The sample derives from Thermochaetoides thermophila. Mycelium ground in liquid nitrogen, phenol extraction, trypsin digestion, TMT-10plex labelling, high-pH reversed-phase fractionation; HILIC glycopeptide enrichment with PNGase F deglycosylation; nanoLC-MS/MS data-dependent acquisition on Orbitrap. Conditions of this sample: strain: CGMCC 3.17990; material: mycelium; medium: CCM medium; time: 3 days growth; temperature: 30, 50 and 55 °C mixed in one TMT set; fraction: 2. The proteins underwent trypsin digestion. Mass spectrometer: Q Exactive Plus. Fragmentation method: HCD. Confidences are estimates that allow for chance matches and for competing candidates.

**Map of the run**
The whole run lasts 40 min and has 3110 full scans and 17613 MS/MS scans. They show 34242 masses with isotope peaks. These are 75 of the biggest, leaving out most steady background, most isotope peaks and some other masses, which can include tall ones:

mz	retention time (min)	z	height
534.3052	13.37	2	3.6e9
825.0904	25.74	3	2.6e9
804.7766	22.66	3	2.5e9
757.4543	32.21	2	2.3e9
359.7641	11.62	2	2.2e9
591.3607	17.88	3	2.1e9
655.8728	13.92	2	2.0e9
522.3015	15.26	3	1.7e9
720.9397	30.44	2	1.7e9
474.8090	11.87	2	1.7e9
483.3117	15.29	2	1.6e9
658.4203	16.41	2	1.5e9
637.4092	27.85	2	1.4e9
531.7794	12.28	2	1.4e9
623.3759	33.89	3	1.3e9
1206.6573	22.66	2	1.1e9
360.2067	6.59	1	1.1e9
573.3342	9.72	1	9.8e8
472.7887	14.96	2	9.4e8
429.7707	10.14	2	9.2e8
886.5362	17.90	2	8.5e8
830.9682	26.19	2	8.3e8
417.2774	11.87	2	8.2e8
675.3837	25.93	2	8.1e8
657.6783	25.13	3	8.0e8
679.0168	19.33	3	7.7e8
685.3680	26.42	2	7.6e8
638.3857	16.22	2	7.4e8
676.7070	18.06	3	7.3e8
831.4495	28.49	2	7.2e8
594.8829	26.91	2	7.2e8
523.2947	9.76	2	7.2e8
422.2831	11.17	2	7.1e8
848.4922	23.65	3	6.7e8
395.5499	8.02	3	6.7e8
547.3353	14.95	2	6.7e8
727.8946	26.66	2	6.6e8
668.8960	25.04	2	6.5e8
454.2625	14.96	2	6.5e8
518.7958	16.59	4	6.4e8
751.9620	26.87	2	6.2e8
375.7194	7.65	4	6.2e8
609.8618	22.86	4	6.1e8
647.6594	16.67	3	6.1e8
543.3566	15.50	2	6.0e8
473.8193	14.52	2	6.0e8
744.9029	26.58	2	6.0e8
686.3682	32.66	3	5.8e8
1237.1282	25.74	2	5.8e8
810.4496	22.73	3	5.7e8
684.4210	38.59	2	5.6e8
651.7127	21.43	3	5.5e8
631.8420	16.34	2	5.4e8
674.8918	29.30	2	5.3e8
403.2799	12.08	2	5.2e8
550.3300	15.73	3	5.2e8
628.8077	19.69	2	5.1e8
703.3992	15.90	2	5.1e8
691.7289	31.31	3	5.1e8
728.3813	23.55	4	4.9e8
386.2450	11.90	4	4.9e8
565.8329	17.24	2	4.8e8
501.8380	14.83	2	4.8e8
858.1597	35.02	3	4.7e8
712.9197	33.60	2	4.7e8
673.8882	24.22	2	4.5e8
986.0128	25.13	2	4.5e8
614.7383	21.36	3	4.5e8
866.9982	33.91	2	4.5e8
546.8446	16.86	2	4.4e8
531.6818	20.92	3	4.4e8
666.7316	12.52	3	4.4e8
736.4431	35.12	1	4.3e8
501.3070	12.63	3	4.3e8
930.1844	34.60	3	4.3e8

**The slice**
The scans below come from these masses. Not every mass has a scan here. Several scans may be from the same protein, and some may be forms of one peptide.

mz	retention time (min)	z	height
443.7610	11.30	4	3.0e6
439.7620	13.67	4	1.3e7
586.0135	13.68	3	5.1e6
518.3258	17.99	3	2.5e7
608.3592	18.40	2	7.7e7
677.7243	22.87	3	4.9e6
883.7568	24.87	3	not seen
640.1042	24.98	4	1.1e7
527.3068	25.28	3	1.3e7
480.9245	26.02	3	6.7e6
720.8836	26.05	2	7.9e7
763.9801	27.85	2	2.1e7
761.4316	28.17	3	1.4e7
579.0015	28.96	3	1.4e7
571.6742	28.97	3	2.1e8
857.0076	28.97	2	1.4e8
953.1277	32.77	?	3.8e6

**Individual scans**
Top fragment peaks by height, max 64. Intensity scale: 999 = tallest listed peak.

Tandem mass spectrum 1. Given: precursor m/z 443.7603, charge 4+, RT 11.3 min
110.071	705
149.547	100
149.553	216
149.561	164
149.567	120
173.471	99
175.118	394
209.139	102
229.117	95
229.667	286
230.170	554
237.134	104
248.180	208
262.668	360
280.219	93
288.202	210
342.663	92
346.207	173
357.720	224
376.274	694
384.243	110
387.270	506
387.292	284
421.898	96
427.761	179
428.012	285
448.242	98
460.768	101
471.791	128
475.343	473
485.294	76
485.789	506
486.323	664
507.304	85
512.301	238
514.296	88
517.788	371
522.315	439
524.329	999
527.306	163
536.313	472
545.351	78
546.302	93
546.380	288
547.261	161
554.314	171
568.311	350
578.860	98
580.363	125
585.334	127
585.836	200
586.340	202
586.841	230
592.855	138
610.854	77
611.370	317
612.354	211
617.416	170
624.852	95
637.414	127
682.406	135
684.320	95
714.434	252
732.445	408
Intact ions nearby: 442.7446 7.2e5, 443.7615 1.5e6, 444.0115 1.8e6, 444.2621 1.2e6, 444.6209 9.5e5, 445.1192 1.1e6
Ions assigned: 175.12 = y1+; 288.20 = y2+; 387.27 = y3+; 524.33 = y4+; 262.67 = y4++; 637.41 = y5+; 460.77 = b4++; 517.79 = b5++; 568.31 = b6++; 624.85 = b7++; 507.30 = y4-NH3+; 427.76 = precursor-CH4SO++++; 110.07 = immonium H; 230.17 = intact tag; 428.01 = precursor-CH4SO++++ iso1
Ranked matches: {"[+229.1629]-K[+229.1629]M[+15.9949]EGNTLHVLR": "very strong, 99%"}
From: N-acetyltransferase-like protein (CTHT_0036120, G0S7A1, Chaetomium thermophilum)

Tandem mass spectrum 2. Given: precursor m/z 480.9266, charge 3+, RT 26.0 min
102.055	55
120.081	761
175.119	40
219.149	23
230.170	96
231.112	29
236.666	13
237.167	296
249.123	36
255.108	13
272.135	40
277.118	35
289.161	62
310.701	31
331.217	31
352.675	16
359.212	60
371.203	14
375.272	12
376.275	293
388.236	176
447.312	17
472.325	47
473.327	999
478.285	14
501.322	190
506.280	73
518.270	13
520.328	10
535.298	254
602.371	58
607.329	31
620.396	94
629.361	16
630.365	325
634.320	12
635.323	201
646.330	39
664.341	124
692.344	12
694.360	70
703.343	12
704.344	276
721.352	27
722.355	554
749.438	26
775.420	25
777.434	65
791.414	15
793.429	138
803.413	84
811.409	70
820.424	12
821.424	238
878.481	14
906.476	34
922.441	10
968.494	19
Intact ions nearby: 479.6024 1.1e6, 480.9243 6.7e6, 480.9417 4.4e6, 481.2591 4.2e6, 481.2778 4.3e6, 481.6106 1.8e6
Ions assigned: 175.12 = y1+; 289.16 = y2+; 535.30 = y4+; 664.34 = y5+; 811.41 = y6+; 331.22 = b1+; 388.24 = b2+; 501.32 = b3+; 630.37 = b4+; 777.43 = b5+; 906.48 = b6+; 272.14 = y2-NH3+; 371.20 = y3-NH3+; 518.27 = y4-NH3+; 646.33 = y5-H2O+; 922.44 = y7-H2O+; 473.33 = a3+; 602.37 = a4+; 749.44 = a5+; 878.48 = a6+; 249.12 = internal EF-CO; 277.12 = internal EF; 102.06 = immonium E; 120.08 = immonium F; 230.17 = intact tag
Ranked matches: {"[+229.1629]-TGIEFEFVNR": "very strong, 99%"}
From: N-acetyltransferase-like protein (CTHT_0036120, G0S7A1, Chaetomium thermophilum)
Looks chimeric with: [+229.1629]-EFESVFPK[+229.1629], 3+, precursor 480.94. Ions: 376.28 = y1+; 506.28 = b2+; 620.40 = y3+; 635.32 = b3+; 722.36 = b4+; 821.42 = b5+; 968.49 = b6+

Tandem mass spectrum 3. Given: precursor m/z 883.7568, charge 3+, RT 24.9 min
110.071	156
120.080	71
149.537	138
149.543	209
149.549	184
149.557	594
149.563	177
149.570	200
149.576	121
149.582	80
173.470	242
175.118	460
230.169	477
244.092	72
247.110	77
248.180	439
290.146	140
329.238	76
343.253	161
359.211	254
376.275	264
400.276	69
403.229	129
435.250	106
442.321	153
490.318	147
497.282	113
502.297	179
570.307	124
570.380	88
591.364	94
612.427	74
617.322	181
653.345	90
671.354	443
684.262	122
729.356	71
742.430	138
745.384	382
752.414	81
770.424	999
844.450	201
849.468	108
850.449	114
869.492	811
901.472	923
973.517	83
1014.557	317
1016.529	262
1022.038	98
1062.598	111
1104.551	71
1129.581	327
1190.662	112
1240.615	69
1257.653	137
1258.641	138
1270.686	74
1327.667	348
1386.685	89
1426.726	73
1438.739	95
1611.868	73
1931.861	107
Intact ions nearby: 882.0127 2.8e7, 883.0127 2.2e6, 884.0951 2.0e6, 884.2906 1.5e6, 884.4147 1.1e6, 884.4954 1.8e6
Ions assigned: 175.12 = y1+; 290.15 = y2+; 403.23 = y3+; 502.30 = y4+; 617.32 = y5+; 745.38 = y6+; 844.45 = y7+; 901.47 = y8+; 1014.56 = y9+; 1129.58 = y10+; 1386.69 = y12+; 359.21 = b1+; 570.31 = b3+; 671.35 = b4+; 770.42 = b5+; 869.49 = b6+; 1016.53 = b7+; 1240.62 = y11-NH3+; 653.35 = b4-H2O+; 752.41 = b5-H2O+; 742.43 = a5+; 244.09 = internal QD; 247.11 = internal VM[+15.9949]; 230.17 = intact tag
Ranked matches: {"[+229.1629]-EPNTVVM[+15.9949]SC[+57.0215]EQDLGVQDVIDR": "very strong, 99%"}
From: Putative GTP-binding protein (CTHT_0028660, G0S7S6, Chaetomium thermophilum)

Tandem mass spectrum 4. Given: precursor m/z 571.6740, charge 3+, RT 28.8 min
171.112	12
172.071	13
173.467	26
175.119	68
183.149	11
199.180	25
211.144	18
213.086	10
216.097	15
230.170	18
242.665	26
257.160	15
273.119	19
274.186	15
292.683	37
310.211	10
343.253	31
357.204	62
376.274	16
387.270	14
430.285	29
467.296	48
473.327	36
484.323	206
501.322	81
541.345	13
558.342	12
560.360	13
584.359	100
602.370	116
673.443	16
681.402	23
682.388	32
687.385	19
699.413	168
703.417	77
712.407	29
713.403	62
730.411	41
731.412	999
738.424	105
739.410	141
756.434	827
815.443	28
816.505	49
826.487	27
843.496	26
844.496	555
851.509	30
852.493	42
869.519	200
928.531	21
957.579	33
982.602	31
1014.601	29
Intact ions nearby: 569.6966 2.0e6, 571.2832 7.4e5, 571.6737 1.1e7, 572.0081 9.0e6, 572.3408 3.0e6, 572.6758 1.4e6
Ions assigned: 175.12 = y1+; 274.19 = y2+; 387.27 = y3+; 484.32 = y4+; 242.67 = y4++; 699.41 = y6+; 756.43 = y7+; 869.52 = y8+; 982.60 = y9+; 343.25 = b1+; 430.29 = b2+; 501.32 = b3+; 602.37 = b4+; 731.41 = b5+; 844.50 = b6+; 957.58 = b7+; 1014.60 = b8+; 257.16 = y2-NH3+; 467.30 = y4-NH3+; 681.40 = y6-H2O+; 682.39 = y6-NH3+; 738.42 = y7-H2O+; 739.41 = y7-NH3+; 851.51 = y8-H2O+; 852.49 = y8-NH3+; 584.36 = b4-H2O+; 713.40 = b5-H2O+; 826.49 = b6-H2O+; 473.33 = a3+; 703.42 = a5+; 816.51 = a6+; 171.11 = internal IG; 172.07 = internal GN; 183.15 = internal PL-CO; 211.14 = internal PL; 216.10 = internal NT; 273.12 = internal GNT; 310.21 = internal PLV; 230.17 = intact tag
Ranked matches: {"[+229.1629]-LSATELIGNTPLVR": "very strong, 99%"}
From: Cystathionine beta-synthase (CTHT_0022050, G0S402, Chaetomium thermophilum)

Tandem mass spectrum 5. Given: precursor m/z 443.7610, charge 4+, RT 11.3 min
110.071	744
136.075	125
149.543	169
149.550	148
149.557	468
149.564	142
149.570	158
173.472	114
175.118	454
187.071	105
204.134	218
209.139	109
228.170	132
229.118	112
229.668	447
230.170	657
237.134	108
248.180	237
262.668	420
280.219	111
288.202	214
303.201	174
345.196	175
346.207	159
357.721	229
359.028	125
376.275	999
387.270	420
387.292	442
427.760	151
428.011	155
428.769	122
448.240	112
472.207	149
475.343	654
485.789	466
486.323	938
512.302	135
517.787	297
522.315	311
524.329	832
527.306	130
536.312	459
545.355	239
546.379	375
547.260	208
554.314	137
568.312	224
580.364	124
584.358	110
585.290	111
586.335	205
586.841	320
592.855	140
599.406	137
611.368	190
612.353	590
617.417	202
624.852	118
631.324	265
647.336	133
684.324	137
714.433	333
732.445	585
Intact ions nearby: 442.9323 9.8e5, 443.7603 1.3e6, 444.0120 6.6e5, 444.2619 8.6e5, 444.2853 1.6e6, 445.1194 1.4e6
Same precursor as scan 1 and at about the same time. Recurring here: scan 1's b5++, b6++, b7++, y1+, y2+, y3+, y4+ and y4++.
Ions assigned: 175.12 = y1+; 288.20 = y2+; 387.27 = y3+; 524.33 = y4+; 262.67 = y4++; 517.79 = b5++; 568.31 = b6++; 624.85 = b7++; 427.76 = precursor-CH4SO++++; 110.07 = immonium H; 230.17 = intact tag; 428.01 = precursor-CH4SO++++ iso1
Ranked matches: {"[+229.1629]-K[+229.1629]M[+15.9949]EGNTLHVLR": "very strong, 99%"}
From: N-acetyltransferase-like protein (CTHT_0036120, G0S7A1, Chaetomium thermophilum)

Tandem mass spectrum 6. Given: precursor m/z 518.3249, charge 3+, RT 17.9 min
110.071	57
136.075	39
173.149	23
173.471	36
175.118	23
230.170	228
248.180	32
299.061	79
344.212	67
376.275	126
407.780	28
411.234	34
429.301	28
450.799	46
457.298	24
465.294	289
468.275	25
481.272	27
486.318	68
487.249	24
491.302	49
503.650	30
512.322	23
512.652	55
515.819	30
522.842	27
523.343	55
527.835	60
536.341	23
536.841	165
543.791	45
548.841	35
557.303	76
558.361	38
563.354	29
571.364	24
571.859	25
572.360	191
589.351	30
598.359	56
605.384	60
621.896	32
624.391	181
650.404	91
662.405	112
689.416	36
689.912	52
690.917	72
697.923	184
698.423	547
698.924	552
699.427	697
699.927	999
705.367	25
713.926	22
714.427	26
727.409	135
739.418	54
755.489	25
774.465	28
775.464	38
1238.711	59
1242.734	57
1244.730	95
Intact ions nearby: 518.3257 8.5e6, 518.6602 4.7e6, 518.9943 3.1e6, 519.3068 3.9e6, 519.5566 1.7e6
Ions assigned: 376.28 = y1+; 523.34 = y2+; 624.39 = y3+; 739.42 = y4+; 548.84 = y5++; 605.38 = y6++; 344.21 = b1+; 457.30 = b2+; 407.78 = b3++; 465.29 = b4++; 515.82 = b5++; 589.35 = b6++; 429.30 = a2+; 512.32 = precursor-H2O+++; 512.65 = precursor-NH3+++; 230.17 = intact tag
Ranked matches: {"[+229.1629]-NLK[+229.1629]DTFK[+229.1629]": "very strong, 99%"}
From: Putative GTP-binding protein (CTHT_0028660, G0S7S6, Chaetomium thermophilum)

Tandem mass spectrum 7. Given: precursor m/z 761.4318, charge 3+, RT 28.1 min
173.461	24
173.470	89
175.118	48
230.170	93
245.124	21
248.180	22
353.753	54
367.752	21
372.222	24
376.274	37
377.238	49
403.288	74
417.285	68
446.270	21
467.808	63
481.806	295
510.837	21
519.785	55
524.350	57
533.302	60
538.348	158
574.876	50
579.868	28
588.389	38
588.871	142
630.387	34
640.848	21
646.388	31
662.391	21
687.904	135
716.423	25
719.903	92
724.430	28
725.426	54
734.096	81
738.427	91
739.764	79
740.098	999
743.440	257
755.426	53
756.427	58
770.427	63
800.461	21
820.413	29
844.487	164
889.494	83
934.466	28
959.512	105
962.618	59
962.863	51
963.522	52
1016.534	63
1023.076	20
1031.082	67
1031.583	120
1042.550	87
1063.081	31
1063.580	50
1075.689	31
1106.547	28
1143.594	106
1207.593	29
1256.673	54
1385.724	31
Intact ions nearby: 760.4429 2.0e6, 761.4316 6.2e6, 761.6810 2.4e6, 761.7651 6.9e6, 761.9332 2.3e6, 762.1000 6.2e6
Ions assigned: 175.12 = y1+; 446.27 = y4+; 533.30 = y5+; 646.39 = y6+; 743.44 = y7+; 372.22 = y7++; 844.49 = y8+; 959.51 = y9+; 1106.55 = y10+; 1207.59 = y11+; 367.75 = b2++; 417.29 = b3++; 481.81 = b4++; 1075.69 = b5+; 538.35 = b5++; 588.87 = b6++; 662.39 = b7++; 719.90 = b8++; 770.43 = b9++; 245.12 = y2-NH3+; 725.43 = y7-H2O+; 1042.55 = y10-CH4SO+; 1143.59 = y11-CH4SO+; 1385.72 = y13-CH4SO+; 579.87 = b6-H2O++; 740.10 = precursor-CH4SO+++; 755.43 = precursor-H2O+++; 230.17 = intact tag
Ranked matches: {"[+229.1629]-K[+229.1629]FVEITM[+15.9949]DTPLSALSR": "very strong, 99%"}
From: Cystathionine beta-synthase (CTHT_0022050, G0S402, Chaetomium thermophilum)

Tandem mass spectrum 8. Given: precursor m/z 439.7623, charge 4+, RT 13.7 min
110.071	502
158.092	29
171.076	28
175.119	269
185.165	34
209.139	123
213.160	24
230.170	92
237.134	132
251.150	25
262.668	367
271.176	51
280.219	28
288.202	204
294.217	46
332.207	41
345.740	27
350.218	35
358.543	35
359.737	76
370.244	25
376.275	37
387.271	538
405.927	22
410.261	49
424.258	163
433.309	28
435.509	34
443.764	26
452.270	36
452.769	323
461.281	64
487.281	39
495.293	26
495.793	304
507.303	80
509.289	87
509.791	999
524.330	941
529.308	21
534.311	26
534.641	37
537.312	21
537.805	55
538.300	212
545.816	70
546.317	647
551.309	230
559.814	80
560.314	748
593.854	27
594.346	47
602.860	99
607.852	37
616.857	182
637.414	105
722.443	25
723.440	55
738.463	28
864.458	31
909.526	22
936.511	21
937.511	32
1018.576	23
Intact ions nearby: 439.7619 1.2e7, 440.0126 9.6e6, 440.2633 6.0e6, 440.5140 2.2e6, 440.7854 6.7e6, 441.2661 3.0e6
Relative to scan 1, this peptide measures about 15.99 Da lighter. The peaks in common include scan 1's y1+, y2+, y3+, y4+, y4++ and y5+. Shifted by that mass, divided by the ion's charge: that scan's b4++ to 452.77, b5++ to 509.79, b6++ to 560.31, b7++ to 616.86.
Ions assigned: 175.12 = y1+; 288.20 = y2+; 387.27 = y3+; 524.33 = y4+; 262.67 = y4++; 637.41 = y5+; 738.46 = y6+; 909.53 = y8+; 294.22 = b1++; 359.74 = b2++; 424.26 = b3++; 452.77 = b4++; 1018.58 = b5+; 509.79 = b5++; 560.31 = b6++; 616.86 = b7++; 158.09 = y1-NH3+; 271.18 = y2-NH3+; 370.24 = y3-NH3+; 507.30 = y4-NH3+; 443.76 = b4-H2O++; 551.31 = b6-H2O++; 607.85 = b7-H2O++; 435.51 = precursor-NH3++++; 185.17 = internal VL-CO; 209.14 = internal HV-CO; 213.16 = internal VL; 237.13 = internal HV; 251.15 = internal LH; 350.22 = internal LHV; 110.07 = immonium H; 230.17 = intact tag
Ranked matches: {"[+229.1629]-K[+229.1629]MEGNTLHVLR": "very strong, 99%"}
From: N-acetyltransferase-like protein (CTHT_0036120, G0S7A1, Chaetomium thermophilum)

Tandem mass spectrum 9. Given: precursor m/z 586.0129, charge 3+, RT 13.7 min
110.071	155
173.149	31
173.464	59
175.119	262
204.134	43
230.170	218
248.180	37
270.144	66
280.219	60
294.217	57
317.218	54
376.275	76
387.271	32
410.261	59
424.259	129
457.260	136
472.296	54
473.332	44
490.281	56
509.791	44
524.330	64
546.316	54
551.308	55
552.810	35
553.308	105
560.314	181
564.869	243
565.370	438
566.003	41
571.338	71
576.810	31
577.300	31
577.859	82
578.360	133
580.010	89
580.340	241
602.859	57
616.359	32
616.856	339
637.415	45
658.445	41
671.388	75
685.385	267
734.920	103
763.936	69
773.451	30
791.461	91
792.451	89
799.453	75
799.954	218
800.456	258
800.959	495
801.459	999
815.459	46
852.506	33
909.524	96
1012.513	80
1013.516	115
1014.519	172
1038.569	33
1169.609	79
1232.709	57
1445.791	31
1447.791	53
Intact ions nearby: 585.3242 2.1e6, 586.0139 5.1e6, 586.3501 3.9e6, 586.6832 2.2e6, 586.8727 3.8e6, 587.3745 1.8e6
Same neutral mass as scan 8, at another charge and at about the same time. The peaks in common include that scan's b5++, b6++, b7++, y1+, y3+, y4+, y5+ and y8+.
Ions assigned: 175.12 = y1+; 387.27 = y3+; 524.33 = y4+; 637.42 = y5+; 852.51 = y7+; 909.52 = y8+; 1038.57 = y9+; 1169.61 = y10+; 294.22 = b1++; 424.26 = b3++; 509.79 = b5++; 560.31 = b6++; 1232.71 = b7+; 616.86 = b7++; 685.39 = b8++; 734.92 = b9++; 791.46 = b10++; 551.31 = b6-H2O++; 580.01 = precursor-H2O+++; 580.34 = precursor-NH3+++; 110.07 = immonium H; 230.17 = intact tag
Ranked matches: {"[+229.1629]-K[+229.1629]MEGNTLHVLR": "very strong, 99%"}
From: N-acetyltransferase-like protein (CTHT_0036120, G0S7A1, Chaetomium thermophilum)

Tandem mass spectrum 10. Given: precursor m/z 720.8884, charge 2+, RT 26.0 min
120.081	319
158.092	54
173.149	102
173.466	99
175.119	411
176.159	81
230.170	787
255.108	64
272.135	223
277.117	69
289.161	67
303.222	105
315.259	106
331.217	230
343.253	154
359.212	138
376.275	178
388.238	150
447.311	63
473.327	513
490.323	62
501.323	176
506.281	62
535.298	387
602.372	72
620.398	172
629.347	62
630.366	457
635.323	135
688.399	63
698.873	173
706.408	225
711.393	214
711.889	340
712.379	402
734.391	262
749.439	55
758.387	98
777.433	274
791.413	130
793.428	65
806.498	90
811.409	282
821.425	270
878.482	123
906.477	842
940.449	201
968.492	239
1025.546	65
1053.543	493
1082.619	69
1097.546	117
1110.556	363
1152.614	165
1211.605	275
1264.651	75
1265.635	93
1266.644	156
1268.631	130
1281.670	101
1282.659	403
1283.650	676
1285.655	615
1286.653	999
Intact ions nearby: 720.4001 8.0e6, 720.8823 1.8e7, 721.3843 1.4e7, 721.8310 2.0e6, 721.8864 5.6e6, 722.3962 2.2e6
The same neutral mass as scan 2, at another charge and at about the same time. The peaks in common include scan 2's b3+, b4+, b5+, b6+, y1+, y2+, y4+ and y6+.
Ions assigned: 175.12 = y1+; 289.16 = y2+; 535.30 = y4+; 811.41 = y6+; 940.45 = y7+; 1110.56 = y9+; 331.22 = b1+; 388.24 = b2+; 501.32 = b3+; 630.37 = b4+; 777.43 = b5+; 906.48 = b6+; 1053.54 = b7+; 1152.61 = b8+; 1266.64 = b9+; 158.09 = y1-NH3+; 272.14 = y2-NH3+; 303.22 = a1+; 473.33 = a3+; 602.37 = a4+; 749.44 = a5+; 878.48 = a6+; 1025.55 = a7+; 712.38 = precursor-NH3++; 277.12 = internal EF; 120.08 = immonium F; 230.17 = intact tag
Ranked matches: {"[+229.1629]-TGIEFEFVNR": "very strong, 99%"}
From: N-acetyltransferase-like protein (CTHT_0036120, G0S7A1, Chaetomium thermophilum)
Looks chimeric with: [+229.1629]-EFESVFPK[+229.1629], 2+, precursor 720.91. Ions: 376.28 = y1+; 506.28 = b2+; 620.40 = y3+; 635.32 = b3+; 806.50 = y5+; 821.43 = b5+; 968.49 = b6+

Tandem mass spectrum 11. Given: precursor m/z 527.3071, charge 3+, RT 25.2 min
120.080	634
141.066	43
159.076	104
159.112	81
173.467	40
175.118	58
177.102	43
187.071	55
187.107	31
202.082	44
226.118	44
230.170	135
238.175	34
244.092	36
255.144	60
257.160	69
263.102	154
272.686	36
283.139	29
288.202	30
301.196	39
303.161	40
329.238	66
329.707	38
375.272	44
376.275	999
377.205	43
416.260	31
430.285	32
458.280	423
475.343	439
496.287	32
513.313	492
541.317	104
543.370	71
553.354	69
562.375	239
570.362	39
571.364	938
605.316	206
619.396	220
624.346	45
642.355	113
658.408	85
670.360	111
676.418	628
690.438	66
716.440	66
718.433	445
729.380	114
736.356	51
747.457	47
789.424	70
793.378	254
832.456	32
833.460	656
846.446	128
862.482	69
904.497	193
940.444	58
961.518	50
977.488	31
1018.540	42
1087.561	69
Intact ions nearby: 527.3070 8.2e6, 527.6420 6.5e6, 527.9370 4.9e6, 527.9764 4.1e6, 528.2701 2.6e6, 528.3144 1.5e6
Ions assigned: 376.28 = y1+; 475.34 = y2+; 238.18 = y2++; 562.38 = y3+; 619.40 = y4+; 676.42 = y5+; 747.46 = y6+; 862.48 = y7+; 329.24 = b1+; 458.28 = b2+; 571.36 = b3+; 718.43 = b4+; 833.46 = b5+; 904.50 = b6+; 961.52 = b7+; 1018.54 = b8+; 272.69 = y3-H2O++; 301.20 = y4-H2O++; 658.41 = y5-H2O+; 329.71 = y5-H2O++; 553.35 = b3-H2O+; 1087.56 = b9-H2O+; 430.29 = a2+; 543.37 = a3+; 690.44 = a4+; 159.08 = internal N[+0.9840]A-CO; 159.11 = internal SV-CO; 187.07 = internal N[+0.9840]A; 187.11 = internal SV; 202.08 = internal GGS; 244.09 = internal N[+0.9840]AG; 263.10 = internal FN[+0.9840]; 120.08 = immonium F; 230.17 = intact tag
Ranked matches: {"[+229.1629]-VELFN[+0.9840]AGGSVK[+229.1629]": "very strong, 99%"}
From: Cystathionine beta-synthase (CTHT_0022050, G0S402, Chaetomium thermophilum)

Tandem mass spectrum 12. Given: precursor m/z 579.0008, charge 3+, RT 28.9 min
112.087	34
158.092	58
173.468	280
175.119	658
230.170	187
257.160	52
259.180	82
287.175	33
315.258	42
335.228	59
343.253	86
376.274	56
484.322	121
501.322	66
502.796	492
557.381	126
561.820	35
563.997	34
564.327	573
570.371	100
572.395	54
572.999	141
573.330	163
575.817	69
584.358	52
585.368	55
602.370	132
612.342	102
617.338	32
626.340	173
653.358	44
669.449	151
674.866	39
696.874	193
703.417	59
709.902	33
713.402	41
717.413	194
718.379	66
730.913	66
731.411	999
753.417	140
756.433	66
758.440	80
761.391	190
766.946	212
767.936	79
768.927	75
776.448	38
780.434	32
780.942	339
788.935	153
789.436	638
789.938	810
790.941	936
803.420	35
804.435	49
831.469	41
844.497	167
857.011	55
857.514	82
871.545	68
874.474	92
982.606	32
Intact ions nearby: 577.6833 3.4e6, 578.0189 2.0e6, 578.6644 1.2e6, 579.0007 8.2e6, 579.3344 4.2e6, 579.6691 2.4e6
Ions assigned: no ion series assigned
Ranked matches: no reliable match

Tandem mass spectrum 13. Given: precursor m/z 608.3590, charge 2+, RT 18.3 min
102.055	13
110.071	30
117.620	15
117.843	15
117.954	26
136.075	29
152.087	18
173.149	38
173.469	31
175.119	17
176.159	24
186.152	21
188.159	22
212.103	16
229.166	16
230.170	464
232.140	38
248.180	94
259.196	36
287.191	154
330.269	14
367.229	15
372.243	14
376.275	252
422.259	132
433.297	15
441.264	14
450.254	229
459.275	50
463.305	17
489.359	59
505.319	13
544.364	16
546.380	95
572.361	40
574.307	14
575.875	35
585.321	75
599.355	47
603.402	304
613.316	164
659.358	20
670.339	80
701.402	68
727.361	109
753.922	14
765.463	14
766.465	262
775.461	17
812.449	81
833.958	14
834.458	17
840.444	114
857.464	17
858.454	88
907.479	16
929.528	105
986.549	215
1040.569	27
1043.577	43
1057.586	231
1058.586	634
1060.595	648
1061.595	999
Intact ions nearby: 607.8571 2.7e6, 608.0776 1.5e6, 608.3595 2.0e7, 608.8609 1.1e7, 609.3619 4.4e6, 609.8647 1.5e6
Ions assigned: 376.28 = y1+; 489.36 = y2+; 546.38 = y3+; 603.40 = y4+; 766.47 = y5+; 929.53 = y6+; 287.19 = b1+; 450.25 = b2+; 613.32 = b3+; 670.34 = b4+; 727.36 = b5+; 840.44 = b6+; 259.20 = a1+; 422.26 = a2+; 585.32 = a3+; 812.45 = a6+; 599.36 = precursor-H2O++; 136.08 = immonium Y; 230.17 = intact tag
Ranked matches: {"[+229.1629]-GYYGGLK[+229.1629]": "very strong, 99%"}
From: N-acetyltransferase-like protein (CTHT_0036120, G0S7A1, Chaetomium thermophilum)

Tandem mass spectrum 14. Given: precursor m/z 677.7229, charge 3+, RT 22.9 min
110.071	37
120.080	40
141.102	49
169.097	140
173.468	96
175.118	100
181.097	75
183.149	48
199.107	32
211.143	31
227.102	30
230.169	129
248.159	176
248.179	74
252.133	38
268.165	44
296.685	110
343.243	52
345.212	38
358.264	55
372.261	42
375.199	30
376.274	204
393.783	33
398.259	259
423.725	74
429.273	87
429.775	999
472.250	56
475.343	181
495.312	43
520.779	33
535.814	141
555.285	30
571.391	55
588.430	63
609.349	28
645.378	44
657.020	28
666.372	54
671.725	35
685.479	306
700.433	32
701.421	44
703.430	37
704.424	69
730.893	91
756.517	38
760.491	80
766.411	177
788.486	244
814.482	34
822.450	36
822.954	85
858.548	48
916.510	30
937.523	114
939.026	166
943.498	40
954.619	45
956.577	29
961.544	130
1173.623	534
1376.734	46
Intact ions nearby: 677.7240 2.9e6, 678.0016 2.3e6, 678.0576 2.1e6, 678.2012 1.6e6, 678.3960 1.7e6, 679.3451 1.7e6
Ions assigned: 175.12 = y1+; 571.39 = y5+; 700.43 = y6+; 814.48 = y7+; 961.54 = y8+; 1173.62 = y10+; 372.26 = b3++; 858.55 = b4+; 429.78 = b4++; 535.81 = b6++; 609.35 = b7++; 666.37 = b8++; 730.89 = b9++; 766.41 = b10++; 822.95 = b11++; 671.73 = precursor-H2O+++; 120.08 = immonium F; 230.17 = intact tag
Ranked matches: {"[+229.1629]-K[+229.1629]GVDPDFNEALIVR": "very strong, 99%"}
From: Putative GTP-binding protein (CTHT_0028660, G0S7S6, Chaetomium thermophilum)

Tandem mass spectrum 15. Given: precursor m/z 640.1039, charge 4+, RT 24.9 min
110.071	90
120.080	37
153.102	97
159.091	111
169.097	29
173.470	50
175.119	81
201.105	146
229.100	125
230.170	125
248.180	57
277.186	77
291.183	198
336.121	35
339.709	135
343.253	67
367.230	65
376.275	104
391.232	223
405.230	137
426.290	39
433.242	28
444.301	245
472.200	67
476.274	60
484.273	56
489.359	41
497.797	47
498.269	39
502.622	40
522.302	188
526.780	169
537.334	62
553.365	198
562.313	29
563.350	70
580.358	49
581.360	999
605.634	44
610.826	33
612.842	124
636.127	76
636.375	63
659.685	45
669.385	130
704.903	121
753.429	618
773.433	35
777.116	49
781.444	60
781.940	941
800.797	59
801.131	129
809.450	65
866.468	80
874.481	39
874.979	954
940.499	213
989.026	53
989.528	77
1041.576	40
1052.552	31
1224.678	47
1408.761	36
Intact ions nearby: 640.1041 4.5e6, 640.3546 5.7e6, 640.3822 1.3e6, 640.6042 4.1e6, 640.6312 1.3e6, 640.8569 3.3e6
Ions assigned: 175.12 = y1+; 522.30 = y4+; 497.80 = y6++; 562.31 = y7++; 1224.68 = y8+; 612.84 = y8++; 669.39 = y9++; 704.90 = y10++; 753.43 = y11++; 502.62 = y11+++; 781.94 = y12++; 874.98 = y13++; 940.50 = y14++; 989.03 = y15++; 659.69 = y15+++; 343.25 = b1+; 444.30 = b2+; 581.36 = b3+; 291.18 = b3++; 339.71 = b4++; 809.45 = b5+; 405.23 = b5++; 498.27 = b6++; 1052.55 = b7+; 526.78 = b7++; 610.83 = b9++; 773.43 = y12-NH3++; 866.47 = y13-NH3++; 426.29 = b2-H2O+; 563.35 = b3-H2O+; 553.37 = a3+; 169.10 = internal PA; 201.11 = internal PM-CO; 229.10 = internal PM; 472.20 = internal PMWG; 110.07 = immonium H; 159.09 = immonium W; 230.17 = intact tag; 989.53 = y15++ iso1
Ranked matches: {"[+229.1629]-LTHPMWGPALTEK[+229.1629]DYLAR": "very strong, 99%"}
From: N-acetyltransferase-like protein (CTHT_0036120, G0S7A1, Chaetomium thermophilum)

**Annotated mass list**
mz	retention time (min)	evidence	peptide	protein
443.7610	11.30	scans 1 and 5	[+229.1629]-K[+229.1629]M[+15.9949]EGNTLHVLR	N-acetyltransferase-like protein (G0S7A1)
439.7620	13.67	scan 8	[+229.1629]-K[+229.1629]MEGNTLHVLR	N-acetyltransferase-like protein (G0S7A1)
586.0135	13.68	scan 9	[+229.1629]-K[+229.1629]MEGNTLHVLR	N-acetyltransferase-like protein (G0S7A1)
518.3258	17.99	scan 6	[+229.1629]-NLK[+229.1629]DTFK[+229.1629]	Putative GTP-binding protein (G0S7S6)
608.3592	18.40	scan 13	[+229.1629]-GYYGGLK[+229.1629]	N-acetyltransferase-like protein (G0S7A1)
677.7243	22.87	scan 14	[+229.1629]-K[+229.1629]GVDPDFNEALIVR	Putative GTP-binding protein (G0S7S6)
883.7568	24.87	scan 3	[+229.1629]-EPNTVVM[+15.9949]SC[+57.0215]EQDLGVQDVIDR	Putative GTP-binding protein (G0S7S6)
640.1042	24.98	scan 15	[+229.1629]-LTHPMWGPALTEK[+229.1629]DYLAR	N-acetyltransferase-like protein (G0S7A1)
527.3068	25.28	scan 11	[+229.1629]-VELFN[+0.9840]AGGSVK[+229.1629]	Cystathionine beta-synthase (G0S402)
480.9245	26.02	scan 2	[+229.1629]-TGIEFEFVNR	N-acetyltransferase-like protein (G0S7A1)
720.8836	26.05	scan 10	[+229.1629]-TGIEFEFVNR	N-acetyltransferase-like protein (G0S7A1)
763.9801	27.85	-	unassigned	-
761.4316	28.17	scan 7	[+229.1629]-K[+229.1629]FVEITM[+15.9949]DTPLSALSR	Cystathionine beta-synthase (G0S402)
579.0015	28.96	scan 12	unassigned	-
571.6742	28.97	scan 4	[+229.1629]-LSATELIGNTPLVR	Cystathionine beta-synthase (G0S402)
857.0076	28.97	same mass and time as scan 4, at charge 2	[+229.1629]-LSATELIGNTPLVR	Cystathionine beta-synthase (G0S402)
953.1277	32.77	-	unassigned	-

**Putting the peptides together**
- Scans 1, 2, 5, 8, 9, 10, 13 and 15: 4 peptides of N-acetyltransferase-like protein (CTHT_0036120, G0S7A1, Chaetomium thermophilum). These scans cover residues 62-79, 298-315 and 367-376 of its 406 residues.
- Scans 3, 6 and 14: 3 peptides of Putative GTP-binding protein (CTHT_0028660, G0S7S6, Chaetomium thermophilum). These scans cover residues 266-286, 301-314 and 329-335 of its 371 residues.
- Scans 4, 7 and 11: 3 peptides of Cystathionine beta-synthase (CTHT_0022050, G0S402, Chaetomium thermophilum). These scans cover residues 23-36, 54-64 and 476-491 of its 532 residues.